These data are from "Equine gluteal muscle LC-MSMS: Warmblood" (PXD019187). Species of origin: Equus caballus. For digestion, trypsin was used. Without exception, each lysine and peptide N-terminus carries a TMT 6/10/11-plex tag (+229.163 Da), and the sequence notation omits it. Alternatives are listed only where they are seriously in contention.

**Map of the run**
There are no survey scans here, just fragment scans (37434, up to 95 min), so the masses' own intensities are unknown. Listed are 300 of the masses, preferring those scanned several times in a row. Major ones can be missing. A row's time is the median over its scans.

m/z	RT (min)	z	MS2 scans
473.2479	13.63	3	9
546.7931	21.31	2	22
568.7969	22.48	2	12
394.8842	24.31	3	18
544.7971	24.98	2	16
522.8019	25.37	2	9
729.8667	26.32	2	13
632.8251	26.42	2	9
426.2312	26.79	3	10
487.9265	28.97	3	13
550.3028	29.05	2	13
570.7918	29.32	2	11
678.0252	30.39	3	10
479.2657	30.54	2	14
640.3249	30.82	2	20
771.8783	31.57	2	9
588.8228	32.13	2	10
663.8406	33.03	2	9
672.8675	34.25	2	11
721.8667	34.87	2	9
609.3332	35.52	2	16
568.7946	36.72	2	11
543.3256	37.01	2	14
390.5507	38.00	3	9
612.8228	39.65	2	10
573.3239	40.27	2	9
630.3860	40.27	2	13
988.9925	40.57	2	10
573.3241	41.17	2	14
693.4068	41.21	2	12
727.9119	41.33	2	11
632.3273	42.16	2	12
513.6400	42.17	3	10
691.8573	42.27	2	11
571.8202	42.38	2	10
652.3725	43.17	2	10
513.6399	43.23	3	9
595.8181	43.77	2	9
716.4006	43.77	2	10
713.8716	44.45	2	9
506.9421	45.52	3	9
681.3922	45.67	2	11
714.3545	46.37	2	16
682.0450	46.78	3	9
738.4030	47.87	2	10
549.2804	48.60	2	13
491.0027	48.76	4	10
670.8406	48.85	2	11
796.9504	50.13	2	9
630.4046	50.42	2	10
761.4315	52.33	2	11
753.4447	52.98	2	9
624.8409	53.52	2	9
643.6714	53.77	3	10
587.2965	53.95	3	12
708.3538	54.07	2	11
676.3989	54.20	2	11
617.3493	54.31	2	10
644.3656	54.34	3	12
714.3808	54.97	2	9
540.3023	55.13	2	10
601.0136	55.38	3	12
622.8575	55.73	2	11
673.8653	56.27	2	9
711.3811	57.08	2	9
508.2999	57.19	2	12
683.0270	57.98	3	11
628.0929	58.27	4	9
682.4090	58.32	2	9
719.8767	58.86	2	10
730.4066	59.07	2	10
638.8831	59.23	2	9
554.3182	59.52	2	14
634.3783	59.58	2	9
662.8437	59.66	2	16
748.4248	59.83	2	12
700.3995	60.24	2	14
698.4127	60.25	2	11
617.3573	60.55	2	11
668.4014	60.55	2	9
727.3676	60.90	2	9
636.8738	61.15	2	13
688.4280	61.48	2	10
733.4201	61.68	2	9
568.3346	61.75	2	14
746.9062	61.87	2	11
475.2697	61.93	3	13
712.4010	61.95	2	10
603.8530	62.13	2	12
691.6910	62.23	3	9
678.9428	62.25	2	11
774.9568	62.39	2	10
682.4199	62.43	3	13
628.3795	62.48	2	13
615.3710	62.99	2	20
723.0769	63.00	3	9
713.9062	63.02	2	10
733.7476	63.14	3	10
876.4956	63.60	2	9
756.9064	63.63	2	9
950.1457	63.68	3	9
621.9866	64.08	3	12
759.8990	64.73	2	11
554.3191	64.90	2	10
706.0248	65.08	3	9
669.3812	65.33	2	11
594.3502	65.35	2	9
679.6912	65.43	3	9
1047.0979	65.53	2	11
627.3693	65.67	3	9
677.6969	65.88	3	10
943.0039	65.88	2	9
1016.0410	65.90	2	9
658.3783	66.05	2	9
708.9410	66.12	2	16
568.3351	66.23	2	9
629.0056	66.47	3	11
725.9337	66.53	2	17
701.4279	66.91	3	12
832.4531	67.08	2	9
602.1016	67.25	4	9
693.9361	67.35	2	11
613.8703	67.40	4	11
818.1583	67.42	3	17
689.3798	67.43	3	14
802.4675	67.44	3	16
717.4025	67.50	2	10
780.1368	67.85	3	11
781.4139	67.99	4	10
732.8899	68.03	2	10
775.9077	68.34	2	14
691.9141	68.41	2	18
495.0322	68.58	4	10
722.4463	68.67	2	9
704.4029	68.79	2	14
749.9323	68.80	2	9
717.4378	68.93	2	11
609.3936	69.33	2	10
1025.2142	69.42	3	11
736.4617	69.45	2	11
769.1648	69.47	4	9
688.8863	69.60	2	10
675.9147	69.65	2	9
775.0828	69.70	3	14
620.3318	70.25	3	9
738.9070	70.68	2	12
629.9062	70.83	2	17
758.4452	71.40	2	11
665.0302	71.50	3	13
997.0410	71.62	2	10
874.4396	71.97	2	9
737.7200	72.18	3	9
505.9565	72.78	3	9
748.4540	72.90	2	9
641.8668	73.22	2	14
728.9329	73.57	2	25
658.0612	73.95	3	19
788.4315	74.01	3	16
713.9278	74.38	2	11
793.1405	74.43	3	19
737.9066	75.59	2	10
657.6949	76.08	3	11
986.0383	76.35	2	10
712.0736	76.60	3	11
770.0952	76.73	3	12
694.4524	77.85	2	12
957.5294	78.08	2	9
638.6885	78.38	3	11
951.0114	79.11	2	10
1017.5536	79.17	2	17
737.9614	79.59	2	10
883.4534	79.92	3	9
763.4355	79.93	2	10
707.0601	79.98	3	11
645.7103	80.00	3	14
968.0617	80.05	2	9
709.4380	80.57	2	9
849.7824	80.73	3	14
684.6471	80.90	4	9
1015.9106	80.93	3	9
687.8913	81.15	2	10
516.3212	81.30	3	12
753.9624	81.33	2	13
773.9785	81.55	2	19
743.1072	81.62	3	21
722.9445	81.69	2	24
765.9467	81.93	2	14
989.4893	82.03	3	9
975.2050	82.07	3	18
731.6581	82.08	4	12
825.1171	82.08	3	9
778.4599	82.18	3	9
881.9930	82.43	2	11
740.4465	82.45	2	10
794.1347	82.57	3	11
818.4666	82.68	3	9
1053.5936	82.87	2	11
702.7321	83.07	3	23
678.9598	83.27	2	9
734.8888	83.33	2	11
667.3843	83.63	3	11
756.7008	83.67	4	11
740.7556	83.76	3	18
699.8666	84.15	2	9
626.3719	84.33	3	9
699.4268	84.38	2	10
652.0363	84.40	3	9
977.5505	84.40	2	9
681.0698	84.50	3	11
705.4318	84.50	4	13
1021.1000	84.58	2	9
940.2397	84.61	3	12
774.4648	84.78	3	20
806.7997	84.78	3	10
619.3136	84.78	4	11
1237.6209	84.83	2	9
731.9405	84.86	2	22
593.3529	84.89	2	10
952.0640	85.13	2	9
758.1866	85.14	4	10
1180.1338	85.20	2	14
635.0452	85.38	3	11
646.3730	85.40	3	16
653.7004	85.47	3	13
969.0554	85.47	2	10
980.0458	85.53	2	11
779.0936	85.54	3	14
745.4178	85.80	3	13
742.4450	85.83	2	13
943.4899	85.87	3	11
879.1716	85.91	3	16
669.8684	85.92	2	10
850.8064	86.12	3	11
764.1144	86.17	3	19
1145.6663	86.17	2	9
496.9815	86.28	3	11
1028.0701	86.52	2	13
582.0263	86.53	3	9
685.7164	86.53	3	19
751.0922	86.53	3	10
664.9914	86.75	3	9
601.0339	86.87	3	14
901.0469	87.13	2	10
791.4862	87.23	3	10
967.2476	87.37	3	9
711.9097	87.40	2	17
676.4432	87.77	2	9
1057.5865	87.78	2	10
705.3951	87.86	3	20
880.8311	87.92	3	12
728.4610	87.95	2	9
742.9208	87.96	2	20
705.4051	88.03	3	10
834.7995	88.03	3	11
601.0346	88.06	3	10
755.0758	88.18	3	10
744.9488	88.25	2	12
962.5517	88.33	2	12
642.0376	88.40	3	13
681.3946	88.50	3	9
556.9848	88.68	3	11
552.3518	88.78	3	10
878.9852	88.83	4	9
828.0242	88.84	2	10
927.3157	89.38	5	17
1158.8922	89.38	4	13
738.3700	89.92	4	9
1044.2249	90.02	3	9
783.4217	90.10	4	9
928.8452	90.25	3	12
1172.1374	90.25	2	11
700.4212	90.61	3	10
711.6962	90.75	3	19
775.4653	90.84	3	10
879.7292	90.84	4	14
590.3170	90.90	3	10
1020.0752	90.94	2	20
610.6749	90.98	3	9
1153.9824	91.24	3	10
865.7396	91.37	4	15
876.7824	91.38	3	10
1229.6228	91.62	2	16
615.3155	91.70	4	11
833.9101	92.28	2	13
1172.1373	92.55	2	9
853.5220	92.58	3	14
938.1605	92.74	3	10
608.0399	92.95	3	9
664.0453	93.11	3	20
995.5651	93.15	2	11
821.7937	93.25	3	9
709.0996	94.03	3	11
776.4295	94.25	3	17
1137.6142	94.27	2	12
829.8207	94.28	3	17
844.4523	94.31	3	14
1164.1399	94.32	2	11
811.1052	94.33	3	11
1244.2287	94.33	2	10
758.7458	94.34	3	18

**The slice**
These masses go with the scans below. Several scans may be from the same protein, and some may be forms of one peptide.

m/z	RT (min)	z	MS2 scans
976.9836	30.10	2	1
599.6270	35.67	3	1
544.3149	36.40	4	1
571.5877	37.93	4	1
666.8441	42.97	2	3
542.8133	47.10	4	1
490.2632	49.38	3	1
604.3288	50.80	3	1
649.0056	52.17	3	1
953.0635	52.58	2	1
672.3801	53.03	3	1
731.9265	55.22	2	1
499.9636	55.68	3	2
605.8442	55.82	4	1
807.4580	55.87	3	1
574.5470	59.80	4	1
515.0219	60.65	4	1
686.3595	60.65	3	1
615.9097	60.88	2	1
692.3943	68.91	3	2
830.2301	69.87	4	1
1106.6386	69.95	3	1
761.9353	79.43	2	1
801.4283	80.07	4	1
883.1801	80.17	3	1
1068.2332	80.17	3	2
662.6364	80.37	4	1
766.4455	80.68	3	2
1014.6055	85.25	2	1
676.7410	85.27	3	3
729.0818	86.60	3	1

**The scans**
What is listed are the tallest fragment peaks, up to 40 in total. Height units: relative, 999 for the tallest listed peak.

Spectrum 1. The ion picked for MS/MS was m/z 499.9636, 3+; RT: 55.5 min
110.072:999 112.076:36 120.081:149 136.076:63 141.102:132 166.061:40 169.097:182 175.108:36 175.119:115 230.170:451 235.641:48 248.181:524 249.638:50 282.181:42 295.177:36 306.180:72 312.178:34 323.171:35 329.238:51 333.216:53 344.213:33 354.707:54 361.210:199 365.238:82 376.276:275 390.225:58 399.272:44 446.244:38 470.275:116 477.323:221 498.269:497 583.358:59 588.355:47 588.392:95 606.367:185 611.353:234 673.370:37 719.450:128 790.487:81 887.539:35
Peak labels: 110.072 imm H; 498.269 b2; 230.170 tag ion; 376.276 y1; 611.353 b3; 477.323 y2; 361.210 b1; 606.367 y3; 169.097 int. PA; 141.102 int. PA-CO; 719.450 y4; 470.275 a2; 790.487 y5; 306.180 b3++; 583.358 a3; 390.225 b5++; 354.707 b4++; 333.216 a1; 249.638 b2++; 588.355 y3-H2O; 282.181 int. LPA; 295.177 y3-NH3++; 887.539 y6
Interpretation: MHLPALETK
Conf.: 0.99
Not ruled out: -
Protein: Dystrophin (DMD, A0A9L0RJK9)

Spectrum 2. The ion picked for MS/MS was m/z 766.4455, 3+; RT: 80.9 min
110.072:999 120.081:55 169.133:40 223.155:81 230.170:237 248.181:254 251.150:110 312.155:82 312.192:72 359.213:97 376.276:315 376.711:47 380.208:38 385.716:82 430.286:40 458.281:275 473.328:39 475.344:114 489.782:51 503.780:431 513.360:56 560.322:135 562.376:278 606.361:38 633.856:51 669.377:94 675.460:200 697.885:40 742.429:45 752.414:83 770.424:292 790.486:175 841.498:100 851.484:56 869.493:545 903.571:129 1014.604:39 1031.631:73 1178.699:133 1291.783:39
Peak labels: 110.072 imm H; 869.493 b6; 503.780 b7++; 376.276 y1; 770.424 b5; 562.376 y3; 458.281 b2; 230.170 tag ion; 675.460 y4; 790.486 y5; 560.322 b8++; 1178.699 y8; 903.571 y6; 475.344 y2; 251.150 int. HL; 841.498 a6; 359.213 b1; 669.377 b4; 752.414 b5-H2O; 223.155 int. HL-CO; 1031.631 y7; 851.484 b6-H2O; 120.081 imm F; 633.856 b9++; 742.429 a5; 697.885 b10++; 430.286 a2; 1014.604 y7-NH3; 1291.783 y9
Interpretation: EVPNTVHLFQLDISVK
Conf.: 0.99
Not ruled out: -
Protein: NADH dehydrogenase [ubiquinone] 1 alpha subcomplex subunit 6 (NDUFA6, A0A9L0T724)

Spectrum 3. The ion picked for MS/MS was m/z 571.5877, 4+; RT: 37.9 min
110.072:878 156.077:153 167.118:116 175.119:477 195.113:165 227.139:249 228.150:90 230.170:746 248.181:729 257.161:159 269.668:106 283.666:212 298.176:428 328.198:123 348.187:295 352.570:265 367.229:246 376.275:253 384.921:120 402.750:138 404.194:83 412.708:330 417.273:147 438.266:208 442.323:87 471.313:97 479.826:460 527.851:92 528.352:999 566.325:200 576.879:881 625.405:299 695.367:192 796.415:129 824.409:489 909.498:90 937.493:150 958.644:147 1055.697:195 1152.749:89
Peak labels: 528.352 y5++; 576.879 y6++; 110.072 imm H; 230.170 tag ion; 824.409 b5; 479.826 y4++; 412.708 b5++; 625.405 y7++; 348.187 b4++; 352.570 y5+++; 376.275 y1; 367.229 b1; 283.666 b3++; 438.266 b2; 566.325 b3; 1055.697 y5; 695.367 b4; 195.113 int. PP; 937.493 b6; 417.273 y7+++; 958.644 y4; 796.415 a5; 384.921 y6+++; 167.118 int. PP-CO; 471.313 y4-NH3++; 909.498 a6; 1152.749 y6; 404.194 b5-NH3++
Interpretation: HAQEELPPPPPQKK
Conf.: 0.99
Not ruled out: -
Protein: Dystrophin (DMD, A0A9L0RJK9)

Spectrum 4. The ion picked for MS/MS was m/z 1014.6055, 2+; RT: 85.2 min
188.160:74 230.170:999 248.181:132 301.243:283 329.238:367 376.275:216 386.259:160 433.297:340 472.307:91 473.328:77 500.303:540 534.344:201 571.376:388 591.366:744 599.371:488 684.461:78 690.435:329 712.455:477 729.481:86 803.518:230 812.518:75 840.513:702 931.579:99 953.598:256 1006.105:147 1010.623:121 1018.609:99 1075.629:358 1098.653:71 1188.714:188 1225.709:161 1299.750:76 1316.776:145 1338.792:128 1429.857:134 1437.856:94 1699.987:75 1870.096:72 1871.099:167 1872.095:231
Peak labels: 230.170 tag ion; 591.366 y4; 840.513 b6; 500.303 b3; 599.371 b4; 712.455 b5; 571.376 a4; 329.238 b1; 1075.629 y9; 433.297 y2; 690.435 y5; 301.243 a1; 953.598 b7; 803.518 y6; 376.275 y1; 534.344 y3; 1188.714 y10; 1225.709 b10; 386.259 b2; 1006.105 precursor-NH3++; 1316.776 y11; 1429.857 y12; 1338.792 b11; 1010.623 b8; 1018.609 y8; 931.579 y7; 1437.856 b12; 472.307 a3; 684.461 a5; 1299.750 y11-NH3; 812.518 a6; 1699.987 y15
Interpretation: VGNVLQLGSQLVGTGK
Conf.: 0.99
Not ruled out: -
Protein: Dystrophin (DMD, A0A9L0RJK9)

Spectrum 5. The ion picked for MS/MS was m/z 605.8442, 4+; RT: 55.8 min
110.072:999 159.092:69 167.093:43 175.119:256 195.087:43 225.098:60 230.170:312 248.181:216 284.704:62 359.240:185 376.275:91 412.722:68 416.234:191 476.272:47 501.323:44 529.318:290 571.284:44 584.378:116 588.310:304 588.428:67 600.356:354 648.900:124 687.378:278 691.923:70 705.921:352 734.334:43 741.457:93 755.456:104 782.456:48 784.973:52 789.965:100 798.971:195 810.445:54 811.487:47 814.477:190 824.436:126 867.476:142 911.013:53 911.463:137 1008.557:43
Peak labels: 110.072 imm H; 600.356 b4; 705.921 b9++; 230.170 tag ion; 588.310 y5; 529.318 b3; 687.378 y6; 175.119 y1; 798.971 b11++; 416.234 b2; 359.240 y3; 911.463 y8; 824.436 y7; 648.900 b8++; 584.378 b7++; 755.456 b10++; 789.965 b11-H2O++; 412.722 y7++; 225.098 int. SH; 911.013 y14++; 811.487 int. PLKEN; 571.284 y5-NH3; 501.323 a3
Interpretation: GEIAPLKENVSHVNDLAR
Conf.: 0.99
Not ruled out: -
Protein: Dystrophin (DMD, A0A9L0RJK9)

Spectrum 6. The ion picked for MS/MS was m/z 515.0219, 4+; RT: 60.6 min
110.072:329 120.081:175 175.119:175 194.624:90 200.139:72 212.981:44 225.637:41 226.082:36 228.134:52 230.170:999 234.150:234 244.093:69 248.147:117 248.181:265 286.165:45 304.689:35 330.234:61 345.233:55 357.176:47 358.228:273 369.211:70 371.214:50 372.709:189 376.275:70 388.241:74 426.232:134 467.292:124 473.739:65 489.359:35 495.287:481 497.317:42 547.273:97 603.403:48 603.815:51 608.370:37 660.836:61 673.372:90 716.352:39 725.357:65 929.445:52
Peak labels: 230.170 tag ion; 495.287 b2; 110.072 imm H; 358.228 b1; 372.709 y6++; 120.081 imm F; 175.119 y1; 426.232 b5++; 467.292 a2; 248.147 b2++; 547.273 y9++; 194.624 y3++; 388.241 y3; 200.139 int. NL-CO; 369.211 b4++; 244.093 int. EN; 725.357 y12++; 473.739 y8++; 660.836 y11++; 330.234 a1; 228.134 int. NL; 929.445 y8-NH3; 603.815 y10++; 371.214 y3-NH3; 357.176 int. IEN; 716.352 y12-H2O++; 608.370 b3; 226.082 int. EN-H2O; 304.689 b3++
Interpretation: QHIENLFSDLQDGRR
Conf.: 0.99
Not ruled out: -
Protein: Dystrophin (DMD, A0A9L0RJK9)

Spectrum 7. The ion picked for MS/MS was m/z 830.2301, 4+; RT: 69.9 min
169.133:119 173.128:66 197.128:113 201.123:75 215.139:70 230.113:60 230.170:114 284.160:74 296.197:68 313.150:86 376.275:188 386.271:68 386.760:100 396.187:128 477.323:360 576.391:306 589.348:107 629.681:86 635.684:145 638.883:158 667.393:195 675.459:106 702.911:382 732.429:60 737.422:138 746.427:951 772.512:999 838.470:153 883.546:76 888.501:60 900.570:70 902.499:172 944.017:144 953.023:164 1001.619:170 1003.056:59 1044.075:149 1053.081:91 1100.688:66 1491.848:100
Peak labels: 772.512 y5; 746.427 b14++; 702.911 b13++; 477.323 y2; 576.391 y3; 667.393 b12++; 376.275 y1; 902.499 b17++; 1001.619 y7; 953.023 b18++; 638.883 b11++; 838.470 b16++; 1044.075 b20-H2O++; 944.017 b18-H2O++; 737.422 b14-H2O++; 169.133 int. PV-CO; 230.170 tag ion; 197.128 int. PV; 589.348 b10++; 675.459 y4; 386.760 y5++; 1491.848 b14; 1053.081 b20++; 313.150 int. PSQ; 883.546 y6-NH3; 201.123 int. TV; 215.139 int. LT; 900.570 y6; 296.197 int. PVV; 386.271 b1; 1100.688 y8; 173.128 int. TV-CO; 230.113 int. QT
Interpretation: RPGPAPGLTTVGASPSQTVTLVTQPVVTK
Conf.: 0.99
Not ruled out: -
Protein: Dystrophin (DMD, A0A9L0RJK9)

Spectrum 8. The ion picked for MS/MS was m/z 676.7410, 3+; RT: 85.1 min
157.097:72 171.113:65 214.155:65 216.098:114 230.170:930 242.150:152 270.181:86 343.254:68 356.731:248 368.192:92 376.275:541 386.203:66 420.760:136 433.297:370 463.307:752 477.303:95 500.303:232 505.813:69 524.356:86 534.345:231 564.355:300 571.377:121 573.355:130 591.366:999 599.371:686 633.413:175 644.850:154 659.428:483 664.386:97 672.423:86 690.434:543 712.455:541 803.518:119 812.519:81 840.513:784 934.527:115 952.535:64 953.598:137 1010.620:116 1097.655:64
The same neutral mass as scan 4, at another charge and at about the same time. Recurring here: that scan's b7, b8, y1, y2, y3, y4, y5 and y6.
Peak labels: 591.366 y4; 230.170 tag ion; 840.513 b6; 599.371 b4; 690.434 y5; 712.455 b5; 376.275 y1; 433.297 y2; 500.303 b3; 534.345 y3; 242.150 int. LQ; 953.598 b7; 573.355 y4-H2O; 571.377 a4; 803.518 y6; 1010.620 b8; 216.098 int. SQ; 270.181 int. LVG; 672.423 y5-H2O; 812.519 a6; 157.097 int. VG; 386.203 int. QLGS; 171.113 int. LG; 214.155 int. LQ-CO; 1097.655 b9
Interpretation: VGNVLQLGSQLVGTGK
Conf.: 0.99
Not ruled out: -
Protein: Dystrophin (DMD, A0A9L0RJK9)

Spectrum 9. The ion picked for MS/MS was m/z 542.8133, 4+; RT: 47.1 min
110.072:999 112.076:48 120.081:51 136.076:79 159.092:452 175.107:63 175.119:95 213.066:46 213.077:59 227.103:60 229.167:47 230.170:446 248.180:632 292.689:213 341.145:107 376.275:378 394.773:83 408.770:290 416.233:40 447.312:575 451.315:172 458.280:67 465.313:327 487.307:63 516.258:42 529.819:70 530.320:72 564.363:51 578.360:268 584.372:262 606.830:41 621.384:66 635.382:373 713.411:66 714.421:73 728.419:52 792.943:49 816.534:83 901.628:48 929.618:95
Peak labels: 110.072 imm H; 447.312 y2; 159.092 imm W; 230.170 tag ion; 376.275 y1; 635.382 b7++; 465.313 b4++; 408.770 b3++; 578.360 b6++; 584.372 y3; 292.689 y3++; 341.145 int. PEN; 929.618 b4; 816.534 b3; 713.411 y4; 227.103 int. PE; 728.419 b8++; 792.943 b9++; 901.628 a4
Interpretation: KTQIPENWEHAK
Conf.: 0.99
Not ruled out: -
Protein: Dystrophin (DMD, A0A9L0RJK9)

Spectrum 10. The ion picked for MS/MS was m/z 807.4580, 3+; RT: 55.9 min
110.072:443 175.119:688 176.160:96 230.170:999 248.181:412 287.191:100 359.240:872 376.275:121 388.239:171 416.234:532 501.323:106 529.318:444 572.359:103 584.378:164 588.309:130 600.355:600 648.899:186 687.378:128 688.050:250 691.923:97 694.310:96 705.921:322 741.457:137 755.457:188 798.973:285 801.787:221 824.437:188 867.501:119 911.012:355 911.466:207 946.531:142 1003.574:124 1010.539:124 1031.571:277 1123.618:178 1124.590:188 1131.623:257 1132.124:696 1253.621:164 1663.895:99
The same neutral mass as scan 5, at another charge and at about the same time. Shared peaks include scan 5's b11++, y1, y3, y5, y6, y7, y8 and y14++.
Peak labels: 230.170 tag ion; 359.240 y3; 175.119 y1; 600.355 b4; 416.234 b2; 529.318 b3; 110.072 imm H; 911.012 y14++; 705.921 b9++; 798.973 b11++; 1031.571 b15++; 801.787 precursor-NH3+++; 911.466 y8; 824.437 y7; 755.457 b10++; 1124.590 y10; 648.899 b8++; 388.239 a2; 584.378 b7++; 1253.621 y11; 946.531 y15++; 588.309 y5; 687.378 y6; 1010.539 y9; 867.501 b12++; 501.323 a3; 572.359 a4; 287.191 b1
Interpretation: GEIAPLKENVSHVNDLAR
Conf.: 0.99
Not ruled out: -
Protein: Dystrophin (DMD, A0A9L0RJK9)

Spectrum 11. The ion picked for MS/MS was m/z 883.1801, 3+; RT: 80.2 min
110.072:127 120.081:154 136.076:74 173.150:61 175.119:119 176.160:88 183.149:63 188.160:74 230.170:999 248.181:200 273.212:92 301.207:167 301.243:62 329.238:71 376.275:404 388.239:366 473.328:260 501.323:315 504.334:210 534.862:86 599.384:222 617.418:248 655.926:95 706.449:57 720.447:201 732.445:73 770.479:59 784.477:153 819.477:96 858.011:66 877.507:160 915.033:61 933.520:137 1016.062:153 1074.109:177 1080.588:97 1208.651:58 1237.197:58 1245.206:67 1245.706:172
Peak labels: 230.170 tag ion; 376.275 y1; 388.239 b2; 501.323 b3; 473.328 a3; 617.418 y3; 599.384 b7++; 504.334 y2; 720.447 b9++; 1074.109 y14++; 301.207 b1; 877.507 precursor-NH3+++; 120.081 imm F; 1016.062 b14++; 784.477 b10++; 933.520 y6; 1080.588 y7; 819.477 y5; 655.926 b8++; 273.212 a1; 534.862 b6++; 732.445 y4; 858.011 b11++; 915.033 b12++; 1208.651 y8
Interpretation: ASIPLKELEQFNSDIQK
Conf.: 0.99
Not ruled out: -
Protein: Dystrophin (DMD, A0A9L0RJK9)

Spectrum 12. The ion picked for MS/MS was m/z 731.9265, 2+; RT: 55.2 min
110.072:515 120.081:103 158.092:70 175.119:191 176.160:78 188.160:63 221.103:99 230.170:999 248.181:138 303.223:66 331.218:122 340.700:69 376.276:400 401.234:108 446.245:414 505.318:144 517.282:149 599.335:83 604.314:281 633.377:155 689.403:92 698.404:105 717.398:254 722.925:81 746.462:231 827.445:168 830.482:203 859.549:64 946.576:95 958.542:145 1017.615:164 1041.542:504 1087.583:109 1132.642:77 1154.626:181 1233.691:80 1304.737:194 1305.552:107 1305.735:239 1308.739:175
Peak labels: 230.170 tag ion; 446.245 b2; 376.276 y1; 604.314 b4; 717.398 b5; 746.462 y4; 830.482 b6; 1017.615 y7; 633.377 y3; 517.282 b3; 958.542 b7; 505.318 y2; 331.218 b1; 1087.583 b8; 946.576 y6; 689.403 a5; 722.925 precursor-H2O++; 1132.642 y8; 303.223 a1; 859.549 y5
Interpretation: TDASILQEK
Conf.: 0.99
Not ruled out: -
Protein: Dystrophin (DMD, A0A9L0RJK9)

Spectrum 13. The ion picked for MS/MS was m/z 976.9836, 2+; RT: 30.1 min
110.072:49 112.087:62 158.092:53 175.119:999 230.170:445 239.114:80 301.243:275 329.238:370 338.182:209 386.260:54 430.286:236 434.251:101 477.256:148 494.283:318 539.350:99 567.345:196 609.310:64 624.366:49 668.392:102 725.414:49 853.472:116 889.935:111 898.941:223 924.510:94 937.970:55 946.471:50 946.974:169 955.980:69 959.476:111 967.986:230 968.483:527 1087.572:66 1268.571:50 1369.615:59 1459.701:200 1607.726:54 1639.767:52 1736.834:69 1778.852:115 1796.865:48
Peak labels: 175.119 y1; 968.483 precursor-NH3++; 230.170 tag ion; 329.238 b1; 494.283 y3; 301.243 a1; 430.286 b2; 967.986 precursor-H2O++; 1459.701 b12; 567.345 b3; 477.256 y3-NH3; 853.472 b6; 1778.852 b14; 889.935 b14++; 668.392 b4; 539.350 a3; 924.510 b7; 239.114 int. TH; 1087.572 b8; 609.310 y4; 112.087 imm R-NH3; 1369.615 y12-NH3; 1607.726 y14-NH3; 158.092 y1-NH3; 1268.571 y11-NH3; 110.072 imm H; 725.414 b5
Interpretation: VTHTGQAYGAEDYRR
Conf.: 0.99
Not ruled out: -
Protein: NADH dehydrogenase [ubiquinone] iron-sulfur protein 6, mitochondrial (NDUFS6, F6XVS1)

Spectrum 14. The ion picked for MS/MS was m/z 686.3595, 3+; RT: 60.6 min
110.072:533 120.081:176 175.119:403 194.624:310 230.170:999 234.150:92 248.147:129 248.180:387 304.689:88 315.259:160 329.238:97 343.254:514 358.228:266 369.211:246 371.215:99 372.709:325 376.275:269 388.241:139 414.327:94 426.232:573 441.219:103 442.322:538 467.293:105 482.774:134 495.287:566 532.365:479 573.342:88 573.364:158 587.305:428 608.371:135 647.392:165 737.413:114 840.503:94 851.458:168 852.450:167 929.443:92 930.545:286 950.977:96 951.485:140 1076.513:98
The same neutral mass as scan 6, at another charge and at about the same time. Recurring here: scan 6's b3, b3++, b4++, b5++, y1, y3, y3++ and y6++.
Peak labels: 230.170 tag ion; 426.232 b5++; 495.287 b2; 110.072 imm H; 175.119 y1; 372.709 y6++; 194.624 y3++; 358.228 b1; 369.211 b4++; 120.081 imm F; 851.458 b5; 852.450 b5 isotope; 388.241 y3; 608.371 b3; 482.774 b6++; 248.147 b2++; 737.413 b4; 467.293 a2; 371.215 y3-NH3; 1076.513 y9-NH3; 929.443 y8-NH3; 304.689 b3++
Interpretation: QHIENLFSDLQDGRR
Conf.: 0.99
Not ruled out: -
Protein: Dystrophin (DMD, A0A9L0RJK9)

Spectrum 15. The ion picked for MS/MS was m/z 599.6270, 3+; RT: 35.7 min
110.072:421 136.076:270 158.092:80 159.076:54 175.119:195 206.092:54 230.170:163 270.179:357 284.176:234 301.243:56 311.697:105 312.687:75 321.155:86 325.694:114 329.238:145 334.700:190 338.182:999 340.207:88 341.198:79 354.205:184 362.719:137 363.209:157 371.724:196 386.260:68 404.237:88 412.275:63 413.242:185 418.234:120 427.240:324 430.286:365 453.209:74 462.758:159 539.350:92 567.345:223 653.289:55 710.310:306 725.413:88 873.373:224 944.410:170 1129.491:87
Relative to scan 13, the neutral mass is about 156.09 Da lighter. Shared peaks include that scan's b1, b2, b3, b5 and y1. Shifted by that mass: that scan's y3 to 338.182 (y2 here), y4 to 453.209 (y3 here).
Peak labels: 338.182 y2; 110.072 imm H; 430.286 b2; 427.240 b6++; 710.310 y6; 136.076 imm Y; 284.176 b3++; 873.373 y7; 567.345 b3; 175.119 y1; 334.700 b4++; 354.205 b5-H2O++; 944.410 y8; 230.170 tag ion; 462.758 b7++; 363.209 b5++; 329.238 b1; 418.234 b6-H2O++; 325.694 b4-H2O++; 539.350 a3; 725.413 b5; 1129.491 y10; 321.155 y2-NH3; 158.092 y1-NH3; 453.209 y3; 412.275 b2-H2O; 301.243 a1; 653.289 y5; 159.076 int. TG
Interpretation: VTHTGQAYGAEDYR
Conf.: 0.99
Not ruled out: -
Protein: NADH dehydrogenase [ubiquinone] iron-sulfur protein 6, mitochondrial (NDUFS6, F6XVS1)

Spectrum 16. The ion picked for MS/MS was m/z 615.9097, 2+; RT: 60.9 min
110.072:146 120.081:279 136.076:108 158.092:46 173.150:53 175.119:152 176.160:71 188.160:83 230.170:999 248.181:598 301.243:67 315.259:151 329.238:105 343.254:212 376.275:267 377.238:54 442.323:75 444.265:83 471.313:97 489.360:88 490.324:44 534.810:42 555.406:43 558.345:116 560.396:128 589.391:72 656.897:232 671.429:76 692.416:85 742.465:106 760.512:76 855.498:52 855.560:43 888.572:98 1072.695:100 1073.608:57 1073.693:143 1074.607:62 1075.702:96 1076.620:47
Peak labels: 230.170 tag ion; 376.275 y1; 343.254 b1; 315.259 a1; 560.396 y3; 558.345 b3; 742.465 b5; 888.572 y6; 471.313 b2; 489.360 y2; 760.512 y5; 671.429 b4
Interpretation: IQSIALK
Conf.: 0.99
Not ruled out: -
Protein: Dystrophin (DMD, A0A9L0RJK9)

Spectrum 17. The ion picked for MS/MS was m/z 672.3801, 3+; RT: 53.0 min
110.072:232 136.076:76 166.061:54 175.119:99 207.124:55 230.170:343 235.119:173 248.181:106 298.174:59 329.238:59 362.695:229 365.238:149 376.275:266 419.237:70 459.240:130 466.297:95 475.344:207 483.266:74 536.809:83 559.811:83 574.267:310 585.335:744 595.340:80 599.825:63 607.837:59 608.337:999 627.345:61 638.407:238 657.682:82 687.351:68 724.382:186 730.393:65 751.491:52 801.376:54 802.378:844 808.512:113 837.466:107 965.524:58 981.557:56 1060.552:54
Peak labels: 230.170 tag ion; 376.275 y1; 638.407 y3; 110.072 imm H; 362.695 b4++; 475.344 y2; 724.382 b4; 808.512 y5; 837.466 b5; 466.297 b2; 595.340 b3; 136.076 imm Y; 483.266 b6++; 419.237 b5++; 298.174 b3++; 329.238 b1; 965.524 b6; 751.491 y4
Interpretation: VHEELQNQGLYVK
Conf.: 0.99
Not ruled out: -
Protein: Neutral alpha-glucosidase AB (GANAB, F7C4H8)

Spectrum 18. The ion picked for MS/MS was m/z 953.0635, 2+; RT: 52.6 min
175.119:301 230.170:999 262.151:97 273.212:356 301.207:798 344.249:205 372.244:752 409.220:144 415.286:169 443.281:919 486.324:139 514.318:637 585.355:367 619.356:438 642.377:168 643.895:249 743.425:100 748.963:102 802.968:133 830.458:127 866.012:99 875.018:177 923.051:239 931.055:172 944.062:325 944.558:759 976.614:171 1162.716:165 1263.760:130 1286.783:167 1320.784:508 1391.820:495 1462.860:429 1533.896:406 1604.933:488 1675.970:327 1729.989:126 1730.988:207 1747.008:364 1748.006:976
Peak labels: 230.170 tag ion; 443.281 b3; 301.207 b1; 944.558 precursor-NH3++; 372.244 b2; 514.318 b4; 1320.784 y10; 1391.820 y11; 1604.933 y14; 619.356 y5; 1462.860 y12; 1533.896 y13; 585.355 b5; 273.212 a1; 944.062 precursor-H2O++; 175.119 y1; 643.895 b10++; 344.249 a2; 976.614 y6; 415.286 a3; 642.377 b6; 1286.783 b10; 1162.716 y8; 409.220 y3; 486.324 a4; 802.968 y14++; 1263.760 y9; 830.458 b8; 748.963 b12++; 743.425 b7; 866.012 b14++; 262.151 y2
Interpretation: AAAAAGTSVKPIFSR
Conf.: 0.99
Not ruled out: -
Protein: NADH dehydrogenase [ubiquinone] 1 alpha subcomplex subunit 6 (NDUFA6, A0A9L0T724)

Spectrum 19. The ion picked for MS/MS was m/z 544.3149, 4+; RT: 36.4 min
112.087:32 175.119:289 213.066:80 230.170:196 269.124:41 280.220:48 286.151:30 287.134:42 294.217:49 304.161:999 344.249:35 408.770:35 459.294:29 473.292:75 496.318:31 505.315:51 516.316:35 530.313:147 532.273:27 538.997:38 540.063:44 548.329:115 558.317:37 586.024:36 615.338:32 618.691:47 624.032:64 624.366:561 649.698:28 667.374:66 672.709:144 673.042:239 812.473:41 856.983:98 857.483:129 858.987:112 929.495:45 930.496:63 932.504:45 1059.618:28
Peak labels: 304.161 y2; 624.366 b10+++; 175.119 y1; 230.170 tag ion; 530.313 b5++; 548.329 b8+++; 473.292 b4++; 667.374 b11+++; 505.315 b7+++; 294.217 b1++; 540.063 precursor-NH3++++; 287.134 y2-NH3; 812.473 int. PKELD; 558.317 y7++; 586.024 b9+++; 408.770 b3++; 112.087 imm R-NH3; 615.338 y8++; 286.151 y2-H2O; 1059.618 b5; 532.273 y4
Interpretation: KQTENPKELDER
Conf.: 0.99
Not ruled out: -
Protein: Dystrophin (DMD, A0A9L0RJK9)

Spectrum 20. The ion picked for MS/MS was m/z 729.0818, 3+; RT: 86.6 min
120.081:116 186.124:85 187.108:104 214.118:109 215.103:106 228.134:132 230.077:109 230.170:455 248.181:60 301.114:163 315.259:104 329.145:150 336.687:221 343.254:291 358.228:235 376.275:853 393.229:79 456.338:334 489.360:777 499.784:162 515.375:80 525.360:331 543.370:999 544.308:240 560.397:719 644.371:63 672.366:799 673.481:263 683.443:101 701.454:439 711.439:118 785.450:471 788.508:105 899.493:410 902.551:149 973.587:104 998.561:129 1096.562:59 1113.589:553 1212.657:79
Peak labels: 543.370 y3-NH3; 376.275 y1; 672.366 b3; 489.360 y2; 560.397 y3; 1113.589 b7; 785.450 b4; 230.170 tag ion; 899.493 b5; 673.481 y4; 544.308 b2; 358.228 b1; 301.114 int. AND; 329.145 int. NVD; 902.551 y6; 228.134 int. IN; 998.561 b6; 230.077 int. ND; 214.118 int. NV; 215.103 int. VD; 788.508 y5; 187.108 int. VD-CO; 973.587 y7; 186.124 int. NV-CO; 1212.657 b8; 644.371 a3; 1096.562 b7-NH3
Interpretation: QWQINVDVANDLALK
Conf.: 0.99
Not ruled out: -
Protein: Dystrophin (DMD, A0A9L0RJK9)

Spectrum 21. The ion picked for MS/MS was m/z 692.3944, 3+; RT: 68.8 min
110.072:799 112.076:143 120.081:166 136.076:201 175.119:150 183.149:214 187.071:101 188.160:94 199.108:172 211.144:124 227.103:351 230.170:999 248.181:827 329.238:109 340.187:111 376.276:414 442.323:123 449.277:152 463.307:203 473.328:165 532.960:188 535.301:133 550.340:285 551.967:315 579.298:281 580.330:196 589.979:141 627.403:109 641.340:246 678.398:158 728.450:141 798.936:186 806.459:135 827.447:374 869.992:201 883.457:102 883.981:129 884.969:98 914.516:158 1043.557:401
Peak labels: 230.170 tag ion; 376.276 y1; 1043.557 b8; 550.340 y3; 463.307 y2; 678.398 y4; 914.516 b7; 728.450 b5; 806.459 y5; 442.323 b2; 329.238 b1; 627.403 b4
Interpretation: VLNATGEEIIQQSSK
Conf.: 0.99
Not ruled out: -
Protein: Dystrophin (DMD, A0A9L0RJK9)

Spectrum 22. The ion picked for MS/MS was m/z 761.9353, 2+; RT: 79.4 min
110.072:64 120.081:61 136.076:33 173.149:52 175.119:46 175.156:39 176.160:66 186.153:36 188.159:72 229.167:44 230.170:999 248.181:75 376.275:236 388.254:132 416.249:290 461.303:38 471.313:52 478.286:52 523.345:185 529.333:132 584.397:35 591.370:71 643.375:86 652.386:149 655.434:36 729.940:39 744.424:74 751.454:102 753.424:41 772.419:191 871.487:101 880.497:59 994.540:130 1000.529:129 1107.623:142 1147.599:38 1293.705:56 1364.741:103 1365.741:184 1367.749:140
Peak labels: 230.170 tag ion; 416.249 b1; 376.275 y1; 772.419 b4; 523.345 y2; 652.386 y3; 1107.623 y7; 529.333 b2; 388.254 a1; 994.540 y6; 1000.529 b6; 751.454 y4; 871.487 b5; 643.375 b3; 744.424 a4; 120.081 imm F; 880.497 y5; 753.424 precursor-NH3++; 1147.599 b7
Interpretation: WLNEVEFK
Conf.: 0.99
Not ruled out: -
Protein: Dystrophin (DMD, A0A9L0RJK9)

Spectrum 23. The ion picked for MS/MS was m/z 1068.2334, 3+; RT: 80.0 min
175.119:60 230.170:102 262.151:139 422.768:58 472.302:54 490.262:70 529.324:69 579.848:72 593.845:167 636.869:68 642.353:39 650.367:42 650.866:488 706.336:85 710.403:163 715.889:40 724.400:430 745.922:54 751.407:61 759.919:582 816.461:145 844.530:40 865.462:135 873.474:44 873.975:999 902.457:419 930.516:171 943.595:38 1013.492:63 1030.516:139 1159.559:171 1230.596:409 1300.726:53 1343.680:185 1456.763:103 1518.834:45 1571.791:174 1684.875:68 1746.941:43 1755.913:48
Peak labels: 873.975 b11++; 759.919 b9++; 650.866 b7++; 724.400 b8++; 902.457 y8; 1230.596 y11; 1343.680 y12; 1571.791 y14; 930.516 b12++; 1159.559 y10; 593.845 b6++; 816.461 b10++; 1030.516 y9; 262.151 y2; 865.462 b11-NH3++; 1456.763 y13; 230.170 tag ion; 706.336 y6; 490.262 y4; 529.324 b5++; 1684.875 y15; 1013.492 y9-NH3; 751.407 b9-NH3++; 175.119 y1; 422.768 b3++; 472.302 b4++; 1300.726 b7; 1755.913 y16; 1518.834 b9; 1746.941 b11; 844.530 b3; 715.889 b8-NH3++; 642.353 b7-NH3++; 943.595 b4
Interpretation: QKEVNENFAIDLIAEQPVSEVESR
Conf.: 0.99
Not ruled out: -
Protein: NADH dehydrogenase [ubiquinone] iron-sulfur protein 6, mitochondrial (NDUFS6, F6XVS1)

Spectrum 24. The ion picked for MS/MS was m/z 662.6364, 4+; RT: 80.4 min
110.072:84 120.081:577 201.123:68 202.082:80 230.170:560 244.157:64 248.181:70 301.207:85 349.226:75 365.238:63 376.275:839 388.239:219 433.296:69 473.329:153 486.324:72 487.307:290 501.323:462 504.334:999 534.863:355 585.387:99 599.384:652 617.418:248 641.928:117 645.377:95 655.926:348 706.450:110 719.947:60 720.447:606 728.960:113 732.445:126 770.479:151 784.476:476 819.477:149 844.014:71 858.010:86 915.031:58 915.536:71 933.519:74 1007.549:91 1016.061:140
Same neutral mass as scan 11, in a different charge state and at about the same time. Recurring here: that scan's b12++, b14++, y1, y2, y3, y4, y5 and y6.
Peak labels: 504.334 y2; 376.275 y1; 599.384 b7++; 720.447 b9++; 120.081 imm F; 230.170 tag ion; 784.476 b10++; 501.323 b3; 534.863 b6++; 655.926 b8++; 487.307 y2-NH3; 617.418 y3; 388.239 b2; 473.329 a3; 819.477 y5; 1016.061 b14++; 732.445 y4; 1007.549 b14-NH3++; 858.010 b11++; 301.207 b1; 202.082 int. NS; 933.519 y6; 486.324 y2-H2O; 915.536 b12++ isotope; 201.123 int. SI; 244.157 y2-NH3++; 915.031 b12++
Interpretation: ASIPLKELEQFNSDIQK
Conf.: 0.99
Not ruled out: -
Protein: Dystrophin (DMD, A0A9L0RJK9)

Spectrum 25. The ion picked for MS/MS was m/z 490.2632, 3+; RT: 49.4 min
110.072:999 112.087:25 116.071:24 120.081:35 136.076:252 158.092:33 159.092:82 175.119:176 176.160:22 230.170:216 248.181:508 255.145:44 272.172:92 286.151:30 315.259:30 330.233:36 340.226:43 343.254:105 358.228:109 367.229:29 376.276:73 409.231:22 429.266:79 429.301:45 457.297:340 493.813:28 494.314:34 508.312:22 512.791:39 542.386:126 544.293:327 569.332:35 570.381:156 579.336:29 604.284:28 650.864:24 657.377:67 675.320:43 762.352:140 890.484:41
Peak labels: 110.072 imm H; 457.297 b2; 230.170 tag ion; 175.119 y1; 570.381 b3; 762.352 y6; 542.386 a3; 343.254 b1; 159.092 imm W; 429.301 a2; 675.320 y5; 158.092 y1-NH3; 286.151 y2-NH3; 315.259 a1; 604.284 y4; 112.087 imm R-NH3
Interpretation: LNLHSADWQR
Conf.: 0.99
Not ruled out: -
Protein: Dystrophin (DMD, A0A9L0RJK9)

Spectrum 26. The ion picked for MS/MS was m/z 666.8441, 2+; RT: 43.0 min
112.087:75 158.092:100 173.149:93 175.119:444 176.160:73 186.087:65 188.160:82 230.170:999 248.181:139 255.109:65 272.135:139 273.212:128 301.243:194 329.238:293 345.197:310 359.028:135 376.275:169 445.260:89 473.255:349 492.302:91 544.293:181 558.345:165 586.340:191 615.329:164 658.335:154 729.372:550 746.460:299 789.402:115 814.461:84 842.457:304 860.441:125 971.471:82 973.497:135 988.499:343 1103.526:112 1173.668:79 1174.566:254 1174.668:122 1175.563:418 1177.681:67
Peak labels: 230.170 tag ion; 729.372 b5; 175.119 y1; 473.255 b2; 988.499 y9; 345.197 b1; 842.457 b6; 544.293 b3; 615.329 b4; 658.335 precursor-NH3++; 272.135 y2-NH3; 973.497 b7; 860.441 y8; 789.402 y7; 158.092 y1-NH3; 445.260 a2; 814.461 a6; 971.471 y9-NH3; 112.087 imm R-NH3; 186.087 int. AN
Interpretation: DQAANLMANR
Conf.: 0.99
Not ruled out: -
Protein: Dystrophin (DMD, A0A9L0RJK9)

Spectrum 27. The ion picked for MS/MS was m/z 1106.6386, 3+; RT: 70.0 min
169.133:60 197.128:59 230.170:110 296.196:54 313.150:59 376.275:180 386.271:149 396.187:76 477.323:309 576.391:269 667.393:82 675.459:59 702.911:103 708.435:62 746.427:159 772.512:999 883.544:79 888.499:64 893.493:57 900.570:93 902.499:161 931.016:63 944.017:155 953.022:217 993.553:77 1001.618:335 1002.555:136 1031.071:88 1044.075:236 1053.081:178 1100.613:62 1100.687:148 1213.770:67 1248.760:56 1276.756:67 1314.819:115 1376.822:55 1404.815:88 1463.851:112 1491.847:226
The same neutral mass as scan 7, at another charge and at about the same time. Recurring here: that scan's y1, y2, y3, y4, y5, y6, y7 and y8.
Peak labels: 772.512 y5; 1001.618 y7; 477.323 y2; 576.391 y3; 1044.075 b20-H2O++; 1491.847 b14; 953.022 b18++; 376.275 y1; 1053.081 b20++; 902.499 b17++; 746.427 b14++; 944.017 b18-H2O++; 386.271 b1; 1100.687 y8; 1002.555 b19++; 1314.819 y10; 1463.851 a14; 230.170 tag ion; 702.911 b13++; 900.570 y6; 1404.815 b13; 667.393 b12++; 883.544 y6-NH3; 993.553 b19-H2O++; 1213.770 y9; 1276.756 b11; 708.435 b5; 169.133 int. PV-CO; 197.128 int. PV; 313.150 int. PSQ; 675.459 y4; 893.493 b17-H2O++; 1248.760 a11; 1376.822 a13; 296.196 int. PVV
Interpretation: RPGPAPGLTTVGASPSQTVTLVTQPVVTK
Conf.: 0.99
Not ruled out: -
Protein: Dystrophin (DMD, A0A9L0RJK9)

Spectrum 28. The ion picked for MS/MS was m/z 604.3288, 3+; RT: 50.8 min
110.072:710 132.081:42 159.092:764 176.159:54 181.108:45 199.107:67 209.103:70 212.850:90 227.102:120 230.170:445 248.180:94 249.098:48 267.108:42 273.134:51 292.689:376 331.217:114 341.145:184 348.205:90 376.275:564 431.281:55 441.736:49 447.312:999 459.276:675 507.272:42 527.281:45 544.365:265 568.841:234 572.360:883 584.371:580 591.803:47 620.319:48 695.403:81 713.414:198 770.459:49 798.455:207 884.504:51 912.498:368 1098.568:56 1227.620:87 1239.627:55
Against scan 9, the neutral mass is about 357.26 Da lighter. The peaks in common include scan 9's y1, y2, y3, y3++ and y4. Moved by the same mass: that scan's b3 to 459.276 (b2 here), b4 to 572.360 (b3 here).
Peak labels: 447.312 y2; 572.360 b3; 159.092 imm W; 110.072 imm H; 459.276 b2; 584.371 y3; 376.275 y1; 230.170 tag ion; 292.689 y3++; 912.498 b6; 544.365 a3; 798.455 b5; 713.414 y4; 341.145 int. PEN; 227.102 int. PE; 331.217 b1; 348.205 y4-H2O++; 1227.620 b8; 695.403 y4-H2O; 209.103 int. HA; 199.107 int. PE-CO; 1098.568 b7; 1239.627 y8; 431.281 a2; 884.504 a6; 441.736 y5-NH3++; 770.459 a5; 249.098 int. EH-H2O; 620.319 y8++; 181.108 int. HA-CO; 267.108 int. EH; 507.272 y6++
Interpretation: TQIPENWEHAK
Conf.: 0.99
Not ruled out: -
Protein: Dystrophin (DMD, A0A9L0RJK9)

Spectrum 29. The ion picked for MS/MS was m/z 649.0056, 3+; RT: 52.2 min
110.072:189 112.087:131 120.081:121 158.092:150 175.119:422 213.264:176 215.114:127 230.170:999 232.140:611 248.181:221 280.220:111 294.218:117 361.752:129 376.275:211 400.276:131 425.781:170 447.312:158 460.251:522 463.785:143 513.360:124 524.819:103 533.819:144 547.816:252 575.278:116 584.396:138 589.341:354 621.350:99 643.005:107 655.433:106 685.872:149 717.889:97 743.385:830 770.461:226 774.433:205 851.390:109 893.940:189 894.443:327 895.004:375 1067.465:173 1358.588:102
Peak labels: 230.170 tag ion; 743.385 b8++; 232.140 y2; 460.251 y4; 175.119 y1; 547.816 b5++; 1067.465 y9; 158.092 y1-NH3; 685.872 b7++; 112.087 imm R-NH3; 215.114 y2-NH3; 120.081 imm F; 294.218 b1++; 575.278 y5; 851.390 y7; 643.005 precursor-H2O+++; 1358.588 y11; 621.350 b6++
Interpretation: KYQSEFEDVEGR
Conf.: 0.99
Not ruled out: -
Protein: Dystrophin (DMD, A0A9L0RJK9)
Likely interfering peptide: GILAADESTGSIAKR [z=3] - 400.276 b2; 513.360 b3; 584.396 b4; 655.433 b5; 770.461 b6

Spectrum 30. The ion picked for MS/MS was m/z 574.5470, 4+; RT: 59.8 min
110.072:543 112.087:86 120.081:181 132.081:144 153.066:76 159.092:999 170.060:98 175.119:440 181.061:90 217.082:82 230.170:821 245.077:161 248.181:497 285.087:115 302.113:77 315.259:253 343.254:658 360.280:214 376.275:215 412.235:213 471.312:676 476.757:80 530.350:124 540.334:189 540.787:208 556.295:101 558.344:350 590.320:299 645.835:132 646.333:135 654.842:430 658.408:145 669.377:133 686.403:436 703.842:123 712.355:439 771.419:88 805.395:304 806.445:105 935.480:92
Peak labels: 159.092 imm W; 230.170 tag ion; 471.312 b2; 343.254 b1; 110.072 imm H; 175.119 y1; 712.355 y11++; 686.403 b4; 654.842 y10++; 558.344 b3; 805.395 b11++; 590.320 y9++; 315.259 a1; 412.235 y6++; 540.787 y8++; 540.334 b3-H2O; 245.077 int. DE; 658.408 a4; 646.333 y10-NH3++; 669.377 b4-NH3; 645.835 y10-H2O++; 530.350 a3; 703.842 y11-NH3++; 806.445 y6-NH3; 556.295 y4-NH3; 935.480 y7-NH3; 112.087 imm R-NH3; 217.082 int. DE-CO; 476.757 y7++; 302.113 int. WD
Interpretation: IQSQWDEVQEHLQNRR
Conf.: 0.99
Not ruled out: -
Protein: Dystrophin (DMD, A0A9L0RJK9)

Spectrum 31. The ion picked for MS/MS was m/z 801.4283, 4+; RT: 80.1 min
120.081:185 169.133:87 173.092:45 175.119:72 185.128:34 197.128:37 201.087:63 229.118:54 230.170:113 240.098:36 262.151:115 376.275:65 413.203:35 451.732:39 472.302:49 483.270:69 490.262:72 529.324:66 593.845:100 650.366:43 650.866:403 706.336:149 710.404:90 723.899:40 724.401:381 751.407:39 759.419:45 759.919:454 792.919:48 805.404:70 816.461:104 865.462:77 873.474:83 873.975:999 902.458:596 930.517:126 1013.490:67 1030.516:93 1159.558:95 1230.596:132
The same neutral mass as scan 23, in a different charge state and at about the same time. Recurring here: that scan's y1, y2, y4, y6, y8, y9, y10 and y11.
Peak labels: 873.975 b11++; 902.458 y8; 759.919 b9++; 650.866 b7++; 724.401 b8++; 120.081 imm F; 706.336 y6; 1230.596 y11; 930.517 b12++; 262.151 y2; 230.170 tag ion; 816.461 b10++; 593.845 b6++; 1159.558 y10; 1030.516 y9; 169.133 int. PV-CO; 865.462 b11-NH3++; 175.119 y1; 490.262 y4; 805.404 y7; 1013.490 y9-NH3; 529.324 b5++; 201.087 int. AE; 229.118 int. EV; 472.302 b4++; 173.092 int. AE-CO; 751.407 b9-NH3++; 451.732 y8++; 197.128 int. PV; 413.203 int. PVSE; 185.128 int. AI
Interpretation: QKEVNENFAIDLIAEQPVSEVESR
Conf.: 0.99
Not ruled out: -
Protein: NADH dehydrogenase [ubiquinone] iron-sulfur protein 6, mitochondrial (NDUFS6, F6XVS1)

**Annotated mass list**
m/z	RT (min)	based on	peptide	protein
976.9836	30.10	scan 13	VTHTGQAYGAEDYRR	NDUFS6
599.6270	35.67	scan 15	VTHTGQAYGAEDYR	NDUFS6
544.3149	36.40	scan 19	KQTENPKELDER	DMD
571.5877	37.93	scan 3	HAQEELPPPPPQKK	DMD
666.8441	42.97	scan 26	DQAANLMANR	DMD
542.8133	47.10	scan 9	KTQIPENWEHAK	DMD
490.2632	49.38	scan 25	LNLHSADWQR	DMD
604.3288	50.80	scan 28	TQIPENWEHAK	DMD
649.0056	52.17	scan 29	KYQSEFEDVEGR	DMD
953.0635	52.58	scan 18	AAAAAGTSVKPIFSR	NDUFA6
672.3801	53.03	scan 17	VHEELQNQGLYVK	GANAB
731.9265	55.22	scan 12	TDASILQEK	DMD
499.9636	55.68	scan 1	MHLPALETK	DMD
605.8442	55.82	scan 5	GEIAPLKENVSHVNDLAR	DMD
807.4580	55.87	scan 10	GEIAPLKENVSHVNDLAR	DMD
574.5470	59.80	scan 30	IQSQWDEVQEHLQNRR	DMD
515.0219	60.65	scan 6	QHIENLFSDLQDGRR	DMD
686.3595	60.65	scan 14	QHIENLFSDLQDGRR	DMD
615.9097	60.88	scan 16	IQSIALK	DMD
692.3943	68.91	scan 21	VLNATGEEIIQQSSK	DMD
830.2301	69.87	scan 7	RPGPAPGLTTVGASPSQTVTLVTQPVVTK	DMD
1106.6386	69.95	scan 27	RPGPAPGLTTVGASPSQTVTLVTQPVVTK	DMD
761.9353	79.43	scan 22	WLNEVEFK	DMD
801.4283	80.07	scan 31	QKEVNENFAIDLIAEQPVSEVESR	NDUFS6
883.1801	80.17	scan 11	ASIPLKELEQFNSDIQK	DMD
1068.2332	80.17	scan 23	QKEVNENFAIDLIAEQPVSEVESR	NDUFS6
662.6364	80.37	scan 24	ASIPLKELEQFNSDIQK	DMD
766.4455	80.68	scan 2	EVPNTVHLFQLDISVK	NDUFA6
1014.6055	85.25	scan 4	VGNVLQLGSQLVGTGK	DMD
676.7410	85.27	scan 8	VGNVLQLGSQLVGTGK	DMD
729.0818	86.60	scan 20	QWQINVDVANDLALK	DMD

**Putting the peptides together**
- Scans 1, 3, 4, 5, 6, 7, 8, 9, 10, 11, 12, 14, 16, 19, 20, 21, 22, 24, 25, 26, 27, 28, 29 and 30: 19 peptides of Dystrophin (DMD, A0A9L0RJK9). These scans cover residues 35-49, 397-412, 699-712, 893-899, 1159-1170, 1423-1430, 1625-1633, 1675-1686, 1878-1887, 1918-1934, 2271-2282, 2303-2326, 2559-2587, 2692-2707, 2767-2781, 3053-3062 and 3118-3135 of its 3820 residues.
- Scans 2 and 18: 2 peptides of NADH dehydrogenase [ubiquinone] 1 alpha subcomplex subunit 6 (NDUFA6, A0A9L0T724). These scans cover residues 148-162 and 181-196 of its 267 residues.
- Scans 13, 15, 23 and 31: 3 peptides of NADH dehydrogenase [ubiquinone] iron-sulfur protein 6, mitochondrial (NDUFS6, F6XVS1). These scans cover residues 172-186 and 193-216 of its 257 residues.